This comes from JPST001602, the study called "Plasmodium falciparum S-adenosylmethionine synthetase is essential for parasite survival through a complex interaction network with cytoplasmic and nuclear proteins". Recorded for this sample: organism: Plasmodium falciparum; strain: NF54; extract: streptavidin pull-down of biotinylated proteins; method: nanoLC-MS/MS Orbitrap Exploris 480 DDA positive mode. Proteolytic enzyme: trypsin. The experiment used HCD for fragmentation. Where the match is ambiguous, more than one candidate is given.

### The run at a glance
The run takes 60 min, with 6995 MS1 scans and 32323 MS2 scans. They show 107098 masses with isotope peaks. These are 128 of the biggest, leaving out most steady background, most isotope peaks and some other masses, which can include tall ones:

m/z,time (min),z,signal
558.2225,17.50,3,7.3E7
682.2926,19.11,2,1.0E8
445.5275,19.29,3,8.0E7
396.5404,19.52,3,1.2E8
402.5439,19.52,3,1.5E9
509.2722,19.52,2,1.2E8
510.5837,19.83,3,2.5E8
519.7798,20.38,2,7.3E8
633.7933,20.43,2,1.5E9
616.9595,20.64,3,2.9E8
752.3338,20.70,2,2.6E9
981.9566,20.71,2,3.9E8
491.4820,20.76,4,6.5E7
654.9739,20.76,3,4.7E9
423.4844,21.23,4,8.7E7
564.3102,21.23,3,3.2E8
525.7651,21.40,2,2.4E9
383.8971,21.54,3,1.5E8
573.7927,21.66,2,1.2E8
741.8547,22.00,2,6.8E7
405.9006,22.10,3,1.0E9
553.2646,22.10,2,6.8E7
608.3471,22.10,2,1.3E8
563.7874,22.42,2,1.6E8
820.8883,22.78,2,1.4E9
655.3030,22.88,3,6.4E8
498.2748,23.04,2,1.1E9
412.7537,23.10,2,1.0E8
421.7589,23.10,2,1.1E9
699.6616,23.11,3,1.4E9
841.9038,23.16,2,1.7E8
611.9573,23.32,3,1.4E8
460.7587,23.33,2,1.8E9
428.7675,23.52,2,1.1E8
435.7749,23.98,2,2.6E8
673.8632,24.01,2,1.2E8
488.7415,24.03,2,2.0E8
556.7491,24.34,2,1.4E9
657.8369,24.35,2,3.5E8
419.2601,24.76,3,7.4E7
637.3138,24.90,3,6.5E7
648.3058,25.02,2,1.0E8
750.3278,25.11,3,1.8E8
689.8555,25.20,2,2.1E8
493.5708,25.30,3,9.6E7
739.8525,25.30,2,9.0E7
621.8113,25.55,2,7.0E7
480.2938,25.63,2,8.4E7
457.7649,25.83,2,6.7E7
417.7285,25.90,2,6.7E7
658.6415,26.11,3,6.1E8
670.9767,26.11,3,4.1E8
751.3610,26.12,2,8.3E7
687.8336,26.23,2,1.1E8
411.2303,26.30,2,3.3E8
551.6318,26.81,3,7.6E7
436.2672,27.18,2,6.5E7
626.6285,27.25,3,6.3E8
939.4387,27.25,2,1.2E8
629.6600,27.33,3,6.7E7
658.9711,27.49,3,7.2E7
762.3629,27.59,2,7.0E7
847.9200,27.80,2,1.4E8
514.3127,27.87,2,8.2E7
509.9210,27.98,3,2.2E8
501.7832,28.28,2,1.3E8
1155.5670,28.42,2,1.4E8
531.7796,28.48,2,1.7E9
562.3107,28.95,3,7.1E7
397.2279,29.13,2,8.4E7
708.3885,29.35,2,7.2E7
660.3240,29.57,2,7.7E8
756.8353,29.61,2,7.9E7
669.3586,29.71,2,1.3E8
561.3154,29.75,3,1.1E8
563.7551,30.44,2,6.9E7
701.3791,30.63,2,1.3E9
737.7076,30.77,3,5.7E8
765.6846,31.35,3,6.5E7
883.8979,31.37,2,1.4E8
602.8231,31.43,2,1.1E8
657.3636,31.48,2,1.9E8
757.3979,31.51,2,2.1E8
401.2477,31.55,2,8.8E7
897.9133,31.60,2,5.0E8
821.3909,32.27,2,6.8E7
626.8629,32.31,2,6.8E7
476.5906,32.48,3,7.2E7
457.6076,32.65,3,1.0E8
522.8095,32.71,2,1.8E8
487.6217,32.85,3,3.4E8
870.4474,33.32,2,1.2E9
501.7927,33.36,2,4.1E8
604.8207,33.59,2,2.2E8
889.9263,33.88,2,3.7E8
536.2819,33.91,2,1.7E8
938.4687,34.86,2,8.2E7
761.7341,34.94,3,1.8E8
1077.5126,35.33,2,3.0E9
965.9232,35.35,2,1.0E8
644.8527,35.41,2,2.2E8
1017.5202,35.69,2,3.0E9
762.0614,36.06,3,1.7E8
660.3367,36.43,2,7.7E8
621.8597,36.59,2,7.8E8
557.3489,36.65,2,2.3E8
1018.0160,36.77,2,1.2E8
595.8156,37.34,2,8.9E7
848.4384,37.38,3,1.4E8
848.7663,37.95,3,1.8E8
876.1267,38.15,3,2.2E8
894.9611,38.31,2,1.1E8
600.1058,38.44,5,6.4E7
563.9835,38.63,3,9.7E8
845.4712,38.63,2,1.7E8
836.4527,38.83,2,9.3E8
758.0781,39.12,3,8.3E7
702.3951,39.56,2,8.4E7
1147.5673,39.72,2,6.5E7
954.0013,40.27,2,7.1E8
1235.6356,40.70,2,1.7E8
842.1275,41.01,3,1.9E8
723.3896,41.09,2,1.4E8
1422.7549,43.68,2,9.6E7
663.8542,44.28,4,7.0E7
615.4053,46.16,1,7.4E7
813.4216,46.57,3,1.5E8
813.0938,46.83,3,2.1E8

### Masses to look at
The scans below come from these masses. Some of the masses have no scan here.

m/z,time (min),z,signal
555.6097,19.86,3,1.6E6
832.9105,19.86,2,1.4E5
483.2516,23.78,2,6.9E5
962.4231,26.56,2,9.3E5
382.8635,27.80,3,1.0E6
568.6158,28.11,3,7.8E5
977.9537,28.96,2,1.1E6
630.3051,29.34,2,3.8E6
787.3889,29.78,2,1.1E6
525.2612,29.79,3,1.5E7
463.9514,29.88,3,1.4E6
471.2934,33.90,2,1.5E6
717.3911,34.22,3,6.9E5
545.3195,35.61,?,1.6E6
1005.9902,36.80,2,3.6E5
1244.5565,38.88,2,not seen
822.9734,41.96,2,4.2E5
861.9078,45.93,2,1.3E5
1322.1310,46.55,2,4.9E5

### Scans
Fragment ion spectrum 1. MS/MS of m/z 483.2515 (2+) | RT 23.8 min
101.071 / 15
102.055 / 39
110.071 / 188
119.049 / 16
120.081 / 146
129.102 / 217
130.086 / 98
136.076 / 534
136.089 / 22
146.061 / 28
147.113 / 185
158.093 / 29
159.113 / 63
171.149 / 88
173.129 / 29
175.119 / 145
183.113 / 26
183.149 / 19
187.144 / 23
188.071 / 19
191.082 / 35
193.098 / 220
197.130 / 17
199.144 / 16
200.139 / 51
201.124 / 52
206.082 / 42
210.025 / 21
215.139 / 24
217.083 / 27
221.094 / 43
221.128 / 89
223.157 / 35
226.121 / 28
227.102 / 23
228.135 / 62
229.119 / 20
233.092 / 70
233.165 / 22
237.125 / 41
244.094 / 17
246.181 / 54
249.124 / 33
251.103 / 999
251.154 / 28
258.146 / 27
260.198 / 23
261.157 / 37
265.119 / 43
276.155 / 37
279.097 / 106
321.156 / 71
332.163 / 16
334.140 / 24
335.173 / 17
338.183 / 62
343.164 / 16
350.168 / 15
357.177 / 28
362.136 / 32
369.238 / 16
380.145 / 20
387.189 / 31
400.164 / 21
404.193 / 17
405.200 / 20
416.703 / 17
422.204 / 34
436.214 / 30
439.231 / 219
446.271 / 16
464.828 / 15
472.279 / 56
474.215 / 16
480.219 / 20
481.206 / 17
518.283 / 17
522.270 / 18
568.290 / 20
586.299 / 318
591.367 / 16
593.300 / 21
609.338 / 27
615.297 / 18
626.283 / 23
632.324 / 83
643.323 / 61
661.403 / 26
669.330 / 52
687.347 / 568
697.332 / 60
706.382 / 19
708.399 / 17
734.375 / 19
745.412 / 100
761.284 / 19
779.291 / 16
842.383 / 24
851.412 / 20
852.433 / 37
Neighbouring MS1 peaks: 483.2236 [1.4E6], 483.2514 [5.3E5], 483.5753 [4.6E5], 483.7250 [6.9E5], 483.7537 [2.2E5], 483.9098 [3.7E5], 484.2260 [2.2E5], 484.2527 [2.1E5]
Possible identities:
  GYLNLEEK: almost certain
Annotated peaks: 102.055 is imm E | 129.102 is y1-H2O | 130.086 is y1-NH3 | 136.076 is imm Y | 147.113 is y1 | 193.098 is a2 | 221.094 is b2 | 258.146 is y2-H2O | 276.155 is y2 | 357.177 is int. NLE | 387.189 is y3-H2O | 405.200 is y3 | 518.283 is y4 | 615.297 is y5-NH3 | 632.324 is y5 | 745.412 is y6
Apparently also in the isolation window: DYTFTYR/2 at m/z 483.22, with 175.119 is y1 | 279.097 is b2 | 338.183 is y2 | 380.145 is b3 | 439.231 is y3 | 586.299 is y4 | 687.347 is y5

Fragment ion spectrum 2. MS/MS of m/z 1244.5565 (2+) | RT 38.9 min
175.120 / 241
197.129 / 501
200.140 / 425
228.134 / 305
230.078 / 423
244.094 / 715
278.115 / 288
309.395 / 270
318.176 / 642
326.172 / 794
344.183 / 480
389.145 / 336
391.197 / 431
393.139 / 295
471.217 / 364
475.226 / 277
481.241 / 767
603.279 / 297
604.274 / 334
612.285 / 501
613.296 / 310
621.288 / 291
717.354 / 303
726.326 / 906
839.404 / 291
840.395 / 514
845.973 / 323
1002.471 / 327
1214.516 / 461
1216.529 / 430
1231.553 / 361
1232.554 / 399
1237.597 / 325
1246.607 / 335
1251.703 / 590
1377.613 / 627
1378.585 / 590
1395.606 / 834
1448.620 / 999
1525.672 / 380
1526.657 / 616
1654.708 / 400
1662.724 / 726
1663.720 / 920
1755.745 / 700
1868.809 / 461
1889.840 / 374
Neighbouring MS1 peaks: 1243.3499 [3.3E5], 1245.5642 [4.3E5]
Possible identities:
  ITEYNLTQMYNDYINMYGNK: highly likely
Annotated peaks: 197.129 is b2-H2O | 318.176 is y3 | 326.172 is b3-H2O | 344.183 is b3 | 391.197 is int. YNL | 393.139 is int. YND | 481.241 is y4 | 603.279 is b5-H2O | 612.285 is y5 | 621.288 is b5 | 717.354 is b6-NH3 | 726.326 is y6 | 839.404 is y7 | 1002.471 is y8 | 1214.516 is y10-NH3 | 1231.553 is y10 | 1232.554 is y10 iso1 | 1525.672 is y12

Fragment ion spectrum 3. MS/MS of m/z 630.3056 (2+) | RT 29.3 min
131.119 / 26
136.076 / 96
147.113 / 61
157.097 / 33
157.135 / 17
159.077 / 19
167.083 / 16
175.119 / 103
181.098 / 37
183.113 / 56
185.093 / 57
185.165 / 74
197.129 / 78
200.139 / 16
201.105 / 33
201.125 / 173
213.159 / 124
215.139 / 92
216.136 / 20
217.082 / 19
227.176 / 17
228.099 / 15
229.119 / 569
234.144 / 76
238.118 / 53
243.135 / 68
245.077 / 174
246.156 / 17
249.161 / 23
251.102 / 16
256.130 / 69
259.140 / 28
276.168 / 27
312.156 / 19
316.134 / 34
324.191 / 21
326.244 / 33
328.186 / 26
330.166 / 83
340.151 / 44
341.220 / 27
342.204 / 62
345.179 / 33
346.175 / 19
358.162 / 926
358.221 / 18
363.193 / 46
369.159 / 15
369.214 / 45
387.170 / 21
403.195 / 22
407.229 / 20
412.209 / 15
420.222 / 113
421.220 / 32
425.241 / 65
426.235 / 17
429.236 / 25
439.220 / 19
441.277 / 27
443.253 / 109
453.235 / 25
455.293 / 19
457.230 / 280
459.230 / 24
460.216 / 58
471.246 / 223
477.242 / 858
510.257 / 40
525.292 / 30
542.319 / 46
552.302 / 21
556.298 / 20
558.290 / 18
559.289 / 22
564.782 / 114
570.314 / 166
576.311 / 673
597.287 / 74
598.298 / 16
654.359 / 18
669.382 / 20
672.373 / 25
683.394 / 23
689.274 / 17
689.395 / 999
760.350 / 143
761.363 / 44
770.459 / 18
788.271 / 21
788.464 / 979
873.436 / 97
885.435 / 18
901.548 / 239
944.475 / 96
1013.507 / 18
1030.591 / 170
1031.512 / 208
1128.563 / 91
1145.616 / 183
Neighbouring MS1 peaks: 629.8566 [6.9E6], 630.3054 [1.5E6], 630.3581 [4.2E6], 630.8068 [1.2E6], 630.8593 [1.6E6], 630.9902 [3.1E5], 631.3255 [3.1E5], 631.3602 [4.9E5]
Possible identities:
  MPSALYSFESK: highly likely
Annotated peaks: 136.076 is imm Y | 147.113 is y1 | 201.105 is a2 | 216.136 is y2-H2O | 234.144 is y2 | 316.134 is b3 | 345.179 is y3-H2O | 363.193 is y3 | 369.159 is b4-H2O | 387.170 is b4 | 510.257 is y4 | 564.782 is y10(2+) | 597.287 is y5 | 760.350 is y6 | 873.436 is y7 | 944.475 is y8 | 1013.507 is y9-H2O | 1031.512 is y9 | 1128.563 is y10
Apparently also in the isolation window: IDEIVLVGGSTR/2 at m/z 629.86, with 175.119 is y1 | 229.119 is b2 | 276.168 is y2 | 358.162 is b3 | 420.222 is y4 | 471.246 is b4 | 477.242 is y5 | 570.314 is b5 | 576.311 is y6 | 683.394 is b6 | 689.395 is y7 | 788.464 is y8 | 901.548 is y9 | 1030.591 is y10 | 1145.616 is y11

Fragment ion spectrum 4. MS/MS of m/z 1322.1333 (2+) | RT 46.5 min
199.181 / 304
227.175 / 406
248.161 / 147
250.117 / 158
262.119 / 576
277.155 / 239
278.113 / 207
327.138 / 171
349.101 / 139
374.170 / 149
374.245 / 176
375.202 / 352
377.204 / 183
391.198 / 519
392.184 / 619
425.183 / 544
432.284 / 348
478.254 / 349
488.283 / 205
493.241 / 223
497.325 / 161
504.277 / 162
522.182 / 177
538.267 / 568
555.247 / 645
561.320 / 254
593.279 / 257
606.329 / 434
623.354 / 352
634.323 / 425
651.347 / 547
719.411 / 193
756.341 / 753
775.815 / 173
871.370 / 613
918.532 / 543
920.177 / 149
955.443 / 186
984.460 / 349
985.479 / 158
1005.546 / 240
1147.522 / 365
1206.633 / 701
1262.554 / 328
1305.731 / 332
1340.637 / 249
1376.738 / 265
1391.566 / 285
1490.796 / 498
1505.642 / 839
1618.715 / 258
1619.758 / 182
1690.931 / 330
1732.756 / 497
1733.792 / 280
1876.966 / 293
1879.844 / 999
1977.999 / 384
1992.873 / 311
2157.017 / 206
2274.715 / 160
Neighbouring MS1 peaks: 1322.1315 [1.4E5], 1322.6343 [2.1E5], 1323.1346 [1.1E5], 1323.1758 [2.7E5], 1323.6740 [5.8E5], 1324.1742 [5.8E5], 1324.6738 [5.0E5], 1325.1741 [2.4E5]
Possible identities:
  LLFNYIFNLNEDYLDYDTTEK: almost certain
Annotated peaks: 199.181 is a2 | 227.175 is b2 | 250.117 is int. NY-CO | 262.119 is int. FN | 277.155 is int. YI | 278.113 is int. NY | 374.245 is b3 | 375.202 is int. LFN | 377.204 is y3 | 391.198 is int. NYI | 392.184 is int. DYL | 425.183 is int. FNY | 478.254 is y4 | 488.283 is b4 | 522.182 is int. NEDY | 538.267 is int. LFNY | 555.247 is int. YLDY | 593.279 is y5 | 623.354 is a5 | 634.323 is b5-NH3 | 651.347 is b5 | 756.341 is y6 | 871.370 is y7 | 984.460 is y8 | 1147.522 is y9 | 1262.554 is y10 | 1391.566 is y11 | 1505.642 is y12 | 1618.715 is y13 | 1732.756 is y14 | 1879.844 is y15 | 1992.873 is y16

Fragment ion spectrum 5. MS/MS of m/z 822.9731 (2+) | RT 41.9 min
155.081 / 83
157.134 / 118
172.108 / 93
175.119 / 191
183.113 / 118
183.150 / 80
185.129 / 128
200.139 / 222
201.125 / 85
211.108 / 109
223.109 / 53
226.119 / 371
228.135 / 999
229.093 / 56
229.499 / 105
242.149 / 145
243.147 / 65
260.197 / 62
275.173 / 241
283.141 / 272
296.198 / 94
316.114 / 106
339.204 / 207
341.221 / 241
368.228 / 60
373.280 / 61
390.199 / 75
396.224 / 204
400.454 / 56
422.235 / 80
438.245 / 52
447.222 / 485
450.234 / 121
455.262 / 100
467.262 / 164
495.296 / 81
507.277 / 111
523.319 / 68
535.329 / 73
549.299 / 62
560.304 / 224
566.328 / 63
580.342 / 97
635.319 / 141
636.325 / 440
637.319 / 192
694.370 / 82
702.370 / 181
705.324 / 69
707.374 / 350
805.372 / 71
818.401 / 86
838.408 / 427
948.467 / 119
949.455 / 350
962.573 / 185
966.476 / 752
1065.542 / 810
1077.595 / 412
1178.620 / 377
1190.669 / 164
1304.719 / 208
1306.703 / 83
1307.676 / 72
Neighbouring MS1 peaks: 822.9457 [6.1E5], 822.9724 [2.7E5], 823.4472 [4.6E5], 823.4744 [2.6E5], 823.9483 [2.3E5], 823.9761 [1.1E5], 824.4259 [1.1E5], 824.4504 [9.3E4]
Possible identities:
  ININIDSFQNILIK: almost certain
Annotated peaks: 200.139 is a2 | 211.108 is b2-NH3 | 228.135 is b2 | 260.197 is y2 | 341.221 is b3 | 373.280 is y3 | 455.262 is b4 | 962.573 is y8 | 1077.595 is y9 | 1190.669 is y10 | 1304.719 is y11

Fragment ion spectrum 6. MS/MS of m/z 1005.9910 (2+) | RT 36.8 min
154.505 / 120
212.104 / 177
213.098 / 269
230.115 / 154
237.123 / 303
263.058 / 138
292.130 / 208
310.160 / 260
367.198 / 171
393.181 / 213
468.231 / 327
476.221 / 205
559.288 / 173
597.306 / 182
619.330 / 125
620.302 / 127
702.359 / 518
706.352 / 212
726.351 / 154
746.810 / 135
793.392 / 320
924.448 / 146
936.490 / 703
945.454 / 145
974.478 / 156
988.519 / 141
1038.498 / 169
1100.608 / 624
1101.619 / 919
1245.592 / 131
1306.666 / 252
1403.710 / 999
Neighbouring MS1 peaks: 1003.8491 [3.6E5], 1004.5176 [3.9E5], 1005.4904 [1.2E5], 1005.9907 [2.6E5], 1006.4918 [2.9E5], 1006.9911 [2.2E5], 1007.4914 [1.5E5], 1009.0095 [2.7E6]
Possible identities:
  TYQTNPPC(cam)IPIDMIYGK: highly likely
Annotated peaks: 237.123 is a2 | 367.198 is y3 | 393.181 is b3 | 468.231 is int. PPC(cam)I | 476.221 is b4-H2O | 702.359 is y12(2+) | 726.351 is y6 | 936.490 is y8 | 1306.666 is y11 | 1403.710 is y12

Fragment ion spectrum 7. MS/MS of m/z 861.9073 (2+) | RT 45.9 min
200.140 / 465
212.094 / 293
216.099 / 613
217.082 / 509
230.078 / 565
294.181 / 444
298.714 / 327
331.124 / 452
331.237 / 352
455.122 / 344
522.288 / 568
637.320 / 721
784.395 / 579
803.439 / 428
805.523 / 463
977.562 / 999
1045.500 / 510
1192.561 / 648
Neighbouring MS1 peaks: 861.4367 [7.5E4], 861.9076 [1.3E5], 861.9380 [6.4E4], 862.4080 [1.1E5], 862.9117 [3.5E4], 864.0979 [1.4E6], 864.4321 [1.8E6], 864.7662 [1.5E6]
Possible identities:
  TNDSLFNFFN(deam)DIFK: almost certain
Annotated peaks: 216.099 is b2 | 230.078 is int. ND | 294.181 is y2 | 331.124 is b3 | 522.288 is y4 | 637.320 is y5 | 784.395 is y6 | 1045.500 is y8 | 1192.561 is y9

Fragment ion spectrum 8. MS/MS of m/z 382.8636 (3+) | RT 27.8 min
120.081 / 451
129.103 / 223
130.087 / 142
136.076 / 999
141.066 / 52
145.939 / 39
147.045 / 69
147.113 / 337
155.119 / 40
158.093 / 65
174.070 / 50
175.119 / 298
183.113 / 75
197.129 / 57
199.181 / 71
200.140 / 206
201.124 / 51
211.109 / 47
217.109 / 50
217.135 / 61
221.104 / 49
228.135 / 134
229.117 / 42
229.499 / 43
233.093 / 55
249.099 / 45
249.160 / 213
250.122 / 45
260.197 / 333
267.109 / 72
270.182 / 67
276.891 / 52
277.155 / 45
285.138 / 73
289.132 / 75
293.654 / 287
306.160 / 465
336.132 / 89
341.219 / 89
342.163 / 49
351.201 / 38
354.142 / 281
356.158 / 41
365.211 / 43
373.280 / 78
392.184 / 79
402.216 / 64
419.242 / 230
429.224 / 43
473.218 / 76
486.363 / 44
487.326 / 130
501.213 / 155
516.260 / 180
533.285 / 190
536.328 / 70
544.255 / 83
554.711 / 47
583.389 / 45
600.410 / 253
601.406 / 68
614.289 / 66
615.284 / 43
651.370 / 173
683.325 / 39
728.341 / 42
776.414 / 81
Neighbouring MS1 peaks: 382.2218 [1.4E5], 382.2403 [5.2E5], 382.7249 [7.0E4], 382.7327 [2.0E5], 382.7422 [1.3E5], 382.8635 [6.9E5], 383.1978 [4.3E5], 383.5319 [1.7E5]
Possible identities:
  SEHFLNLMR: almost certain
Annotated peaks: 120.081 is imm F | 158.093 is y1-NH3 | 175.119 is y1 | 289.132 is y2-NH3 | 306.160 is y2 | 336.132 is b3-H2O | 341.219 is int. LNL | 354.142 is b3 | 356.158 is b6-NH3(2+) | 402.216 is y3-NH3 | 419.242 is y3 | 473.218 is a4 | 501.213 is b4 | 516.260 is y4-NH3 | 533.285 is y4 | 614.289 is b5 | 728.341 is b6 | 776.414 is y6-NH3

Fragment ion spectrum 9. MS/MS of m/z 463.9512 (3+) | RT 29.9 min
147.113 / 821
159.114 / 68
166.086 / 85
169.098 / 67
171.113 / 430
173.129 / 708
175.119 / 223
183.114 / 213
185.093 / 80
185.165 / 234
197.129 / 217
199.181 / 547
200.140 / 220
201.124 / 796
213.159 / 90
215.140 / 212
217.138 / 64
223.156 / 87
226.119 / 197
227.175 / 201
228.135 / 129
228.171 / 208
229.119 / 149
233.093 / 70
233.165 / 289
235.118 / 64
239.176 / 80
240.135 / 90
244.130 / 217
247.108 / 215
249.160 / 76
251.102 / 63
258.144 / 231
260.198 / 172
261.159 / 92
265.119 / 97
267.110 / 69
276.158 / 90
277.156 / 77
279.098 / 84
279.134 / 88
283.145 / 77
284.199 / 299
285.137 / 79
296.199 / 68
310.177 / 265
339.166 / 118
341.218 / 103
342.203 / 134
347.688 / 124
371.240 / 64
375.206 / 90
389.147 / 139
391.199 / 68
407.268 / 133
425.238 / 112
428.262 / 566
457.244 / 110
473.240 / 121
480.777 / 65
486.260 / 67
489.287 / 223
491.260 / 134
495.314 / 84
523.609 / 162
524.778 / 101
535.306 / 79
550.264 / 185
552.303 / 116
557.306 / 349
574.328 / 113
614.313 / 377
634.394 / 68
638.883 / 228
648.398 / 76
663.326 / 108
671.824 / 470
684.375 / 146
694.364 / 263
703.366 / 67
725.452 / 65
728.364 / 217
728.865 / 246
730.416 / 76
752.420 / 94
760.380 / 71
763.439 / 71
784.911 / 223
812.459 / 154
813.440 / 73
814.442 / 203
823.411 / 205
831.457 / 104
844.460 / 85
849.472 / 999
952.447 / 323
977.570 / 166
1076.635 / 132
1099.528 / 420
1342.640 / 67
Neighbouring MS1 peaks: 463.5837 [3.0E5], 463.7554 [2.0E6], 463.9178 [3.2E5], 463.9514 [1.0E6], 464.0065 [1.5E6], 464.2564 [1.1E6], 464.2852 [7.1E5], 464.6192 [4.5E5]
Possible identities:
  LSIVKPSIYLEK: almost certain
Annotated peaks: 147.113 is y1 | 173.129 is a2 | 183.114 is b2-H2O | 201.124 is b2 | 258.144 is y2-H2O | 276.158 is y2 | 296.199 is b3-H2O | 425.238 is y7(2+) | 480.777 is y8-NH3(2+) | 489.287 is y8(2+) | 552.303 is y4 | 574.328 is int. PSIYL | 638.883 is y11(2+) | 703.366 is int. PSIYLE | 725.452 is b7 | 752.420 is y6 | 831.457 is y7-H2O | 849.472 is y7 | 977.570 is y8 | 1076.635 is y9
Apparently also in the isolation window: IGILIDKFEEHEGPVR/4 at m/z 463.76, with 171.113 is b2 | 175.119 is y1 | 284.199 is b3 | 371.240 is y3 | 428.262 is y4 | 557.306 is y5 | 694.364 is y6 | 823.411 is y7 | 952.447 is y8 | 1342.640 is y11

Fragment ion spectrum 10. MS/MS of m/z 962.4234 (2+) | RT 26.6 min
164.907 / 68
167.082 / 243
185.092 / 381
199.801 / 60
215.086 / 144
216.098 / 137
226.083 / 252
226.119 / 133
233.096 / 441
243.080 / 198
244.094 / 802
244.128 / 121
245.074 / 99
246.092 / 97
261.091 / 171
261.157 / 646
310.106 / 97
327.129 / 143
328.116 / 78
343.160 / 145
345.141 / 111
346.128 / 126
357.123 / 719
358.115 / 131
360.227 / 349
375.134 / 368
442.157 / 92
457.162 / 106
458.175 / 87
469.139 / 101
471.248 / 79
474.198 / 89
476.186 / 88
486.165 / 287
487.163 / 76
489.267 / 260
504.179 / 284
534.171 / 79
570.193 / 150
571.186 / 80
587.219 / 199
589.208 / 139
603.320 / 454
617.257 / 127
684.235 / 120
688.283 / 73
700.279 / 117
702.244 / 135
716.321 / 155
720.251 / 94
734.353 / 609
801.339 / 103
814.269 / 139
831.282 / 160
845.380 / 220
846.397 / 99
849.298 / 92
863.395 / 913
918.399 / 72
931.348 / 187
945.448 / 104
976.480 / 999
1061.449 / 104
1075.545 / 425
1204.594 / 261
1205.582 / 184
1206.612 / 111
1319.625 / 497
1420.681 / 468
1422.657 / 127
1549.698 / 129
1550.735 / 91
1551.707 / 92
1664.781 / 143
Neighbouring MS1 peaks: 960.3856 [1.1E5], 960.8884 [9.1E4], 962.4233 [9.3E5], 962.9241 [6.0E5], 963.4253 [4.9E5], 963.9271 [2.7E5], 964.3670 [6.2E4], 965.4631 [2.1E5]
Possible identities:
  EMNETDEVIEMNEVNK: almost certain
Annotated peaks: 216.098 is int. NE-CO | 226.083 is int. NE-H2O | 233.096 is a2 | 243.080 is b2-H2O | 244.094 is int. NE | 244.128 is y2-NH3 | 246.092 is int. MN | 261.091 is b2 | 261.157 is y2 | 327.129 is int. NET-H2O | 328.116 is int. ETD-H2O | 343.160 is int. NEV | 345.141 is int. NET | 346.128 is int. ETD | 357.123 is b3-H2O | 360.227 is y3 | 375.134 is b3 | 471.248 is int. EVIE | 476.186 is a4 | 486.165 is b4-H2O | 489.267 is y4 | 504.179 is b4 | 587.219 is b5-H2O | 603.320 is y5 | 702.244 is b6-H2O | 720.251 is b6 | 734.353 is y6 | 831.282 is b7-H2O | 845.380 is y7-H2O | 849.298 is b7 | 863.395 is y7 | 931.348 is b8-NH3 | 976.480 is y8 | 1061.449 is b9 | 1075.545 is y9 | 1204.594 is y10 | 1319.625 is y11 | 1420.681 is y12 | 1549.698 is y13

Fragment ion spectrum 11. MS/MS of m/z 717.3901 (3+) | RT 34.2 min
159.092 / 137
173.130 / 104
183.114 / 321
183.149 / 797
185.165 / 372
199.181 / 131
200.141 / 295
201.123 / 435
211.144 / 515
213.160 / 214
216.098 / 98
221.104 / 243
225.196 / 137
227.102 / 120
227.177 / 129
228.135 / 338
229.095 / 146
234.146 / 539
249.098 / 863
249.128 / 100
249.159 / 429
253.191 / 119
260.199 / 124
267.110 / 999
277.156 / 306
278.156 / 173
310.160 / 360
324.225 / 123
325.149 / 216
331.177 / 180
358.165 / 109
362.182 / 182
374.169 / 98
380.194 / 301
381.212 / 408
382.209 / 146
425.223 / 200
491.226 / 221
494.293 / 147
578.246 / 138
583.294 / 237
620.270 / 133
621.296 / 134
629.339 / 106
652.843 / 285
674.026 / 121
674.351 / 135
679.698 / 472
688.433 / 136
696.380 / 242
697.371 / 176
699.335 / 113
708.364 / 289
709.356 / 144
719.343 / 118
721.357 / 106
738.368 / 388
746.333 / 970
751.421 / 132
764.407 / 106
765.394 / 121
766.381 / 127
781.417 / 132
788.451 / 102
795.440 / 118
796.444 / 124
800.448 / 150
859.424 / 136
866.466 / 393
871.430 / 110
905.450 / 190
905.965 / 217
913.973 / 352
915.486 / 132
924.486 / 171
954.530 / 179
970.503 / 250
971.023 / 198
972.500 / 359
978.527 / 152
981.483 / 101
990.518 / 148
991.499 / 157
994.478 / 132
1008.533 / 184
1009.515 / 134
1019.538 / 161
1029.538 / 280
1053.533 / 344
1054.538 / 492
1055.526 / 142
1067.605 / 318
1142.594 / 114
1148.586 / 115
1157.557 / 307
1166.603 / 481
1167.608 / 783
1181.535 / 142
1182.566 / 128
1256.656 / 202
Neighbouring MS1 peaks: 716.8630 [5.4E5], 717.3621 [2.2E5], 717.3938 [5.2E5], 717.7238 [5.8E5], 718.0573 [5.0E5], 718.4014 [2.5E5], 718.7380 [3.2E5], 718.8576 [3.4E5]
Possible identities:
  LPLNNTQLNLYKDEIFSK: almost certain
Annotated peaks: 183.149 is a2 | 211.144 is b2 | 234.146 is y2 | 324.225 is b3 | 381.212 is y3 | 425.223 is y7-NH3(2+) | 494.293 is y4 | 738.368 is y6 | 764.407 is b13(2+) | 781.417 is b7 | 866.466 is y7 | 905.450 is y15-NH3(2+) | 913.973 is y15(2+) | 970.503 is y16(2+) | 990.518 is b9-H2O | 1008.533 is b9 | 1029.538 is y8 | 1142.594 is y9 | 1256.656 is y10
Apparently also in the isolation window: EHLEEVLGTFMK/2 at m/z 716.86, with 267.110 is b2 | 380.194 is b3 | 795.440 is y7 | 924.486 is y8 | 1166.603 is y10

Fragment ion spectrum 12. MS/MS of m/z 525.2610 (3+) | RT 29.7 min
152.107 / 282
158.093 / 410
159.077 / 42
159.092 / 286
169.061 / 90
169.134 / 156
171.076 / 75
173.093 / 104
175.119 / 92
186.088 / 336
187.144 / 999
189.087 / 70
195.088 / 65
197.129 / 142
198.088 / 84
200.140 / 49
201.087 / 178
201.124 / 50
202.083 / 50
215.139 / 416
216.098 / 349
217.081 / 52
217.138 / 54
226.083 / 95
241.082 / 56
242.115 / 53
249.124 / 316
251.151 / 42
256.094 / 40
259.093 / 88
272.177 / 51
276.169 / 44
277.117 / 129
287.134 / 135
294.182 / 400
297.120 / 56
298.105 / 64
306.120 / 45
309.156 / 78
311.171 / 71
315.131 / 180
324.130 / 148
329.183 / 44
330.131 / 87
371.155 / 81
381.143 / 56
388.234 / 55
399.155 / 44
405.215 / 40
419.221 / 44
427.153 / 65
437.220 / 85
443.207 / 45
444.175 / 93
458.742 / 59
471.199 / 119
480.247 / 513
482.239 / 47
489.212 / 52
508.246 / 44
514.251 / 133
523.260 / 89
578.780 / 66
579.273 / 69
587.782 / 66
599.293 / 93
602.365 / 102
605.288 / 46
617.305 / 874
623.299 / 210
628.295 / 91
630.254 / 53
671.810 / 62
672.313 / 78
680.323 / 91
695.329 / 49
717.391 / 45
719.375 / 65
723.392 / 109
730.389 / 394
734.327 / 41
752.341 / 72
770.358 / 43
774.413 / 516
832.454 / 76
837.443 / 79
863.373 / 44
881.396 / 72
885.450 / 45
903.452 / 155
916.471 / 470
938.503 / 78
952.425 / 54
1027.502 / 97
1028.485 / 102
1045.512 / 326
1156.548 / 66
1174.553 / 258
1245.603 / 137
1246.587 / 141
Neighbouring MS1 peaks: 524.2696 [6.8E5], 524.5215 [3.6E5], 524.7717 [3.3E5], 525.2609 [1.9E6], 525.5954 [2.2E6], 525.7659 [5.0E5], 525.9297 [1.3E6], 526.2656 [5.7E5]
Possible identities:
  LTNAEEWIHGEFK: almost certain
Annotated peaks: 158.093 is int. NA-CO | 159.092 is imm W | 173.093 is int. AE-CO | 186.088 is int. NA | 187.144 is a2 | 195.088 is int. HG | 197.129 is b2-H2O | 198.088 is int. TN-H2O | 201.087 is int. AE | 215.139 is b2 | 216.098 is int. TN | 241.082 is int. EE-H2O | 249.124 is int. EF-CO | 251.151 is int. IH | 259.093 is int. EE | 276.169 is y2-H2O | 277.117 is int. EF | 287.134 is int. TNA | 294.182 is y2 | 297.120 is int. NAE-H2O | 306.120 is int. HGE-H2O | 309.156 is y5(2+) | 311.171 is b3-H2O | 315.131 is int. NAE | 324.130 is int. HGE | 329.183 is b3 | 330.131 is int. AEE | 405.215 is y3-H2O | 444.175 is int. NAEE | 458.742 is y7(2+) | 471.199 is int. HGEF | 480.247 is y4 | 514.251 is y8-H2O(2+) | 523.260 is y8(2+) | 578.780 is y9-H2O(2+) | 579.273 is y9-NH3(2+) | 587.782 is y9(2+) | 599.293 is y5-H2O | 617.305 is y5 | 623.299 is y10(2+) | 671.810 is y11-NH3(2+) | 672.313 is y11-NH3(2+) iso1 | 680.323 is y11(2+) | 730.389 is y6 | 916.471 is y7 | 1027.502 is y8-H2O | 1028.485 is y8-NH3 | 1045.512 is y8 | 1156.548 is y9-H2O | 1174.553 is y9 | 1245.603 is y10

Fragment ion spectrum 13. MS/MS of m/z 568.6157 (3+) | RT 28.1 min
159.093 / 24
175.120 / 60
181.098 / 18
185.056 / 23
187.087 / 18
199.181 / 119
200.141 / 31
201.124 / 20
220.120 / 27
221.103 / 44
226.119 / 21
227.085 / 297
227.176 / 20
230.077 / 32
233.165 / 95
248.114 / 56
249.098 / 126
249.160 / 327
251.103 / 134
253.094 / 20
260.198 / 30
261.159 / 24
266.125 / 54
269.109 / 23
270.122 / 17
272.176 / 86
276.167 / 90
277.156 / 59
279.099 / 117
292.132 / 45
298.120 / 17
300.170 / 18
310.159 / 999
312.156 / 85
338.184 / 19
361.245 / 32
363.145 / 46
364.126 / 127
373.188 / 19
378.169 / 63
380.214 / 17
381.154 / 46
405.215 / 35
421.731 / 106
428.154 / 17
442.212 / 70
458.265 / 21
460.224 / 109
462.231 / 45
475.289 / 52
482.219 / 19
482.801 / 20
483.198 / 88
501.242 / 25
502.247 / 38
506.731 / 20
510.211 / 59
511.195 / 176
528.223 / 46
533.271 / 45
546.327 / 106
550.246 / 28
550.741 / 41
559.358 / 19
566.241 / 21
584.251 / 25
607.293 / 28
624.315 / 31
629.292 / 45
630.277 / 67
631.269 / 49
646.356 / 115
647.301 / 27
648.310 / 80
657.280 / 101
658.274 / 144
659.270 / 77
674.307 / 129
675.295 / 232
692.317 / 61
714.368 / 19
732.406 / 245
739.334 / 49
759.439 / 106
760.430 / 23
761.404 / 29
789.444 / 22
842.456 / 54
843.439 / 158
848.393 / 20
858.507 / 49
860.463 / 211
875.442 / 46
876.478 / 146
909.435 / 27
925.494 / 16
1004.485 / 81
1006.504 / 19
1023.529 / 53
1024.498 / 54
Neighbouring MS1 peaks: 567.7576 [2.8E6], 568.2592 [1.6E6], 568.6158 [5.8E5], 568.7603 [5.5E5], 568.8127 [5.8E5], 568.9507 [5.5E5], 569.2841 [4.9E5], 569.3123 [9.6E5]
Possible identities:
  IIDDDKENIFYYR: highly likely
Annotated peaks: 175.120 is y1 | 199.181 is a2 | 227.176 is b2 | 338.184 is y2 | 501.242 is y3 | 624.315 is y9(2+) | 648.310 is y4 | 739.334 is y11(2+) | 761.404 is y5 | 875.442 is y6 | 1004.485 is y7
Apparently also in the isolation window: LYQWANTLK/2 at m/z 568.81, with 260.198 is y2 | 277.156 is b2 | 361.245 is y3 | 405.215 is b3 | 475.289 is y4 | 546.327 is y5 | 732.406 is y6 | 860.463 is y7 | 1023.529 is y8

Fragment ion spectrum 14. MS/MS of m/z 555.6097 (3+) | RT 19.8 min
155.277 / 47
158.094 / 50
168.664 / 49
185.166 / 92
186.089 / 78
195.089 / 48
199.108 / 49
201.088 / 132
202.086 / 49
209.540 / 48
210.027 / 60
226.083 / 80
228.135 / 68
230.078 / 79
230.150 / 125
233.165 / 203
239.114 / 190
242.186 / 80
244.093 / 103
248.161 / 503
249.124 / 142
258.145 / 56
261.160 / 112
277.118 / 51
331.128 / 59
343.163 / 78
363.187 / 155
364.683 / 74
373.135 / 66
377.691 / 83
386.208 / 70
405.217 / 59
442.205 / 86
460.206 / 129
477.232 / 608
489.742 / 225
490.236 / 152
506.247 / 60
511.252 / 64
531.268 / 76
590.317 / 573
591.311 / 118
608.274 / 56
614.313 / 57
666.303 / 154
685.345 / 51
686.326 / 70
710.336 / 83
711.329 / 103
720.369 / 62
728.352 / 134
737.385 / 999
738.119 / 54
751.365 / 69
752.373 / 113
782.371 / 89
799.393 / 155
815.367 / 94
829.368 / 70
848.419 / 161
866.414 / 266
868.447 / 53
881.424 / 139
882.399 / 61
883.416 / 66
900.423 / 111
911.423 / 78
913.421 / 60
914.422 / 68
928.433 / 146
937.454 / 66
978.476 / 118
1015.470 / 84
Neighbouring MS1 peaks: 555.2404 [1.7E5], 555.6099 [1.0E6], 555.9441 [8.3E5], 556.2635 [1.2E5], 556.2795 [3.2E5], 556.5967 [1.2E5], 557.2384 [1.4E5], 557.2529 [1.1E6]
Possible identities:
  LKNEENAEFINDTK: almost certain
Annotated peaks: 201.088 is int. AE | 226.083 is int. NE-H2O | 228.135 is int. IN | 230.078 is int. ND | 230.150 is y2-H2O | 233.165 is int. FI-CO | 239.114 is y4(2+) | 242.186 is b2 | 244.093 is int. NE | 248.161 is y2 | 249.124 is int. EF-CO | 261.160 is int. FI | 277.118 is int. EF | 343.163 is int. IND | 363.187 is y3 | 364.683 is b6(2+) | 373.135 is int. NEE | 460.206 is y4-NH3 | 477.232 is y4 | 590.317 is y5 | 614.313 is b5 | 710.336 is b6-H2O | 711.329 is b6-NH3 | 720.369 is y6-NH3 | 728.352 is b6 | 737.385 is y6 | 782.371 is b7-NH3 | 799.393 is b7 | 848.419 is y7-H2O | 866.414 is y7 | 911.423 is b8-NH3 | 928.433 is b8 | 937.454 is y8

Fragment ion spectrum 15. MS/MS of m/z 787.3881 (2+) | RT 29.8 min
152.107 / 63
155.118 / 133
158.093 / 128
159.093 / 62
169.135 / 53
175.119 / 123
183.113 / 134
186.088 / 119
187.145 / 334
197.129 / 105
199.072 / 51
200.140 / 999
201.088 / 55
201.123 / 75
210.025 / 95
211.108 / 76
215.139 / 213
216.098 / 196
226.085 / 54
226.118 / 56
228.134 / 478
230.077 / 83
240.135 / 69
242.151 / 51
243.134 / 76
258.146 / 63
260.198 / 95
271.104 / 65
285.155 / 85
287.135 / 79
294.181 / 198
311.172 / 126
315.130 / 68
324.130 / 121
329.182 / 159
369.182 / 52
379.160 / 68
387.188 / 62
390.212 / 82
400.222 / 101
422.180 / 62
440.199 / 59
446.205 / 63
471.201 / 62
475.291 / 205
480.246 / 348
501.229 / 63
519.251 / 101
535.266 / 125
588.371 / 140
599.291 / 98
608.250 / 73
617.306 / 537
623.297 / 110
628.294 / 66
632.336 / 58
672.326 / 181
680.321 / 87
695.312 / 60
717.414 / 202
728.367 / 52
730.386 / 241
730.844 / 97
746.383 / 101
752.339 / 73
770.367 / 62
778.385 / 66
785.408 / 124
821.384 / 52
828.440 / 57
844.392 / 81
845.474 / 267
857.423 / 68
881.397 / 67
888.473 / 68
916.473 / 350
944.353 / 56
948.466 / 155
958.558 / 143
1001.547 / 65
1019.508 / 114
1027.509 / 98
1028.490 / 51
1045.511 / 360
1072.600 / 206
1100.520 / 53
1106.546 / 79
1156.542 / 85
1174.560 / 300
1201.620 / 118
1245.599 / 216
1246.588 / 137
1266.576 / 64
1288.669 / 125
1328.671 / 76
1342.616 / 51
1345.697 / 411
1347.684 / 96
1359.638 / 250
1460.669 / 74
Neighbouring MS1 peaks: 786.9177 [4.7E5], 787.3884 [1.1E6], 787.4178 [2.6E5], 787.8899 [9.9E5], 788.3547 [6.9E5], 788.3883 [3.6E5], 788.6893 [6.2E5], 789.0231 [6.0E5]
The same neutral mass as scan 12, at another charge and at about the same time. Recurring here: scan 12's y5, y6, y7, y8, y9, y10, y10(2+) and y11(2+).
Possible identities:
  LTNAEEWIHGEFK: almost certain
Annotated peaks: 159.093 is imm W | 187.145 is a2 | 197.129 is b2-H2O | 215.139 is b2 | 287.135 is int. TNA | 294.181 is y2 | 311.172 is b3-H2O | 315.130 is int. NAE | 324.130 is int. HGE | 329.182 is b3 | 400.222 is b4 | 471.201 is int. HGEF | 480.246 is y4 | 599.291 is y5-H2O | 617.306 is y5 | 623.297 is y10(2+) | 680.321 is y11(2+) | 730.386 is y6 | 730.844 is y12(2+) | 778.385 is p-H2O(2+) | 844.392 is b7 | 916.473 is y7 | 1027.509 is y8-H2O | 1028.490 is y8-NH3 | 1045.511 is y8 | 1156.542 is y9-H2O | 1174.560 is y9 | 1245.599 is y10 | 1342.616 is y11-NH3 | 1359.638 is y11 | 1460.669 is y12
Apparently also in the isolation window: NLGSENLQELSQIK/2 at m/z 786.92, with 228.134 is b2 | 260.198 is y2 | 285.155 is b3 | 475.291 is y4 | 501.229 is b5 | 588.371 is y5 | 717.414 is y6 | 845.474 is y7 | 958.558 is y8 | 1072.600 is y9 | 1288.669 is y11 | 1345.697 is y12

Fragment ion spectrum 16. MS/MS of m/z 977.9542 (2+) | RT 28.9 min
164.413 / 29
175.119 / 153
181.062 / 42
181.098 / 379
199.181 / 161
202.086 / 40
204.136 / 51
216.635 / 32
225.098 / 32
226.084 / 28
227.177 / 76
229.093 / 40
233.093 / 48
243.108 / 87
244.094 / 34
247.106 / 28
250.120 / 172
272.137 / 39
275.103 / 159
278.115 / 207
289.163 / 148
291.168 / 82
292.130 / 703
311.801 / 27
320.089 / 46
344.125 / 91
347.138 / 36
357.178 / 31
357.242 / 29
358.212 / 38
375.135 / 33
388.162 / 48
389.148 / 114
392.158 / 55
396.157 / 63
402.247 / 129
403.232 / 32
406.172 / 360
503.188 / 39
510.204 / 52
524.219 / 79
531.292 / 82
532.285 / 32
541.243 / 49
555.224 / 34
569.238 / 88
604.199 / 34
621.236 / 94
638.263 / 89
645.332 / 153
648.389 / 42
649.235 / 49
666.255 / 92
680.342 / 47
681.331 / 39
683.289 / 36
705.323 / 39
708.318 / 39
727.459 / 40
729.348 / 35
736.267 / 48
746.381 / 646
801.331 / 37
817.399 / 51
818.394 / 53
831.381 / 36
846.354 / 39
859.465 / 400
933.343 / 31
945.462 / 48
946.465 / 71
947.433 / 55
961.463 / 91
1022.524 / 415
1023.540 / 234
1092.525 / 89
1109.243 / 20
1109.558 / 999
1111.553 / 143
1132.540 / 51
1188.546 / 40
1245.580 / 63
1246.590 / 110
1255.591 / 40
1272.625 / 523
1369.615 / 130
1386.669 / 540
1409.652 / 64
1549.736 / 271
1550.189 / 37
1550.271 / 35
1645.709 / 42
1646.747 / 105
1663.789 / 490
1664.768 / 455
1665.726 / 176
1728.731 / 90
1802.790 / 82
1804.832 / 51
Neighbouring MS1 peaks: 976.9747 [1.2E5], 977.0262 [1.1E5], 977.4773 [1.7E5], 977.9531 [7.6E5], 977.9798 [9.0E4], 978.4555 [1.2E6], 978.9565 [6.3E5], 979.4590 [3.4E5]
Possible identities:
  YQNYNYSYITNEINR: almost certain
Annotated peaks: 175.119 is y1 | 226.084 is int. NE-H2O | 243.108 is int. QN | 244.094 is int. NE | 250.120 is int. NY-CO | 272.137 is y2-NH3 | 275.103 is b2-NH3 | 278.115 is int. NY | 289.163 is y2 | 292.130 is b2 | 357.178 is int. NEI | 388.162 is b3-H2O | 389.148 is b3-NH3 | 392.158 is int. NYN | 402.247 is y3 | 406.172 is b3 | 531.292 is y4 | 541.243 is a4 | 555.224 is int. NYNY | 569.238 is b4 | 645.332 is y5 | 666.255 is b5-NH3 | 683.289 is b5 | 729.348 is y6-NH3 | 746.381 is y6 | 846.354 is b6 | 859.465 is y7 | 1022.524 is y8 | 1092.525 is y9-NH3 | 1109.558 is y9 | 1255.591 is y10-NH3 | 1272.625 is y10 | 1386.669 is y11 | 1549.736 is y12 | 1646.747 is y13-NH3 | 1663.789 is y13

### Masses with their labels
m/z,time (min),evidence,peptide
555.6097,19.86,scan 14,LKNEENAEFINDTK
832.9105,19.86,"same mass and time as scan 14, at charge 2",LKNEENAEFINDTK
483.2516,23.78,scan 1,GYLNLEEK
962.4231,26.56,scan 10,EMNETDEVIEMNEVNK
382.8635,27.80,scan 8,SEHFLNLMR
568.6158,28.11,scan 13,IIDDDKENIFYYR
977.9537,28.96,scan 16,YQNYNYSYITNEINR
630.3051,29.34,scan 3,MPSALYSFESK
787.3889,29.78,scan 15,LTNAEEWIHGEFK
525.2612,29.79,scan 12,LTNAEEWIHGEFK
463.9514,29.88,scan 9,LSIVKPSIYLEK
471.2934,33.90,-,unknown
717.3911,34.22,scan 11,LPLNNTQLNLYKDEIFSK
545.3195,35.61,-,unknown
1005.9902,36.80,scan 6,TYQTNPPC(cam)IPIDMIYGK
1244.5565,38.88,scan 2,ITEYNLTQMYNDYINMYGNK
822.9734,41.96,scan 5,ININIDSFQNILIK
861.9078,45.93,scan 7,TNDSLFNFFN(deam)DIFK
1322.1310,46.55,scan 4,LLFNYIFNLNEDYLDYDTTEK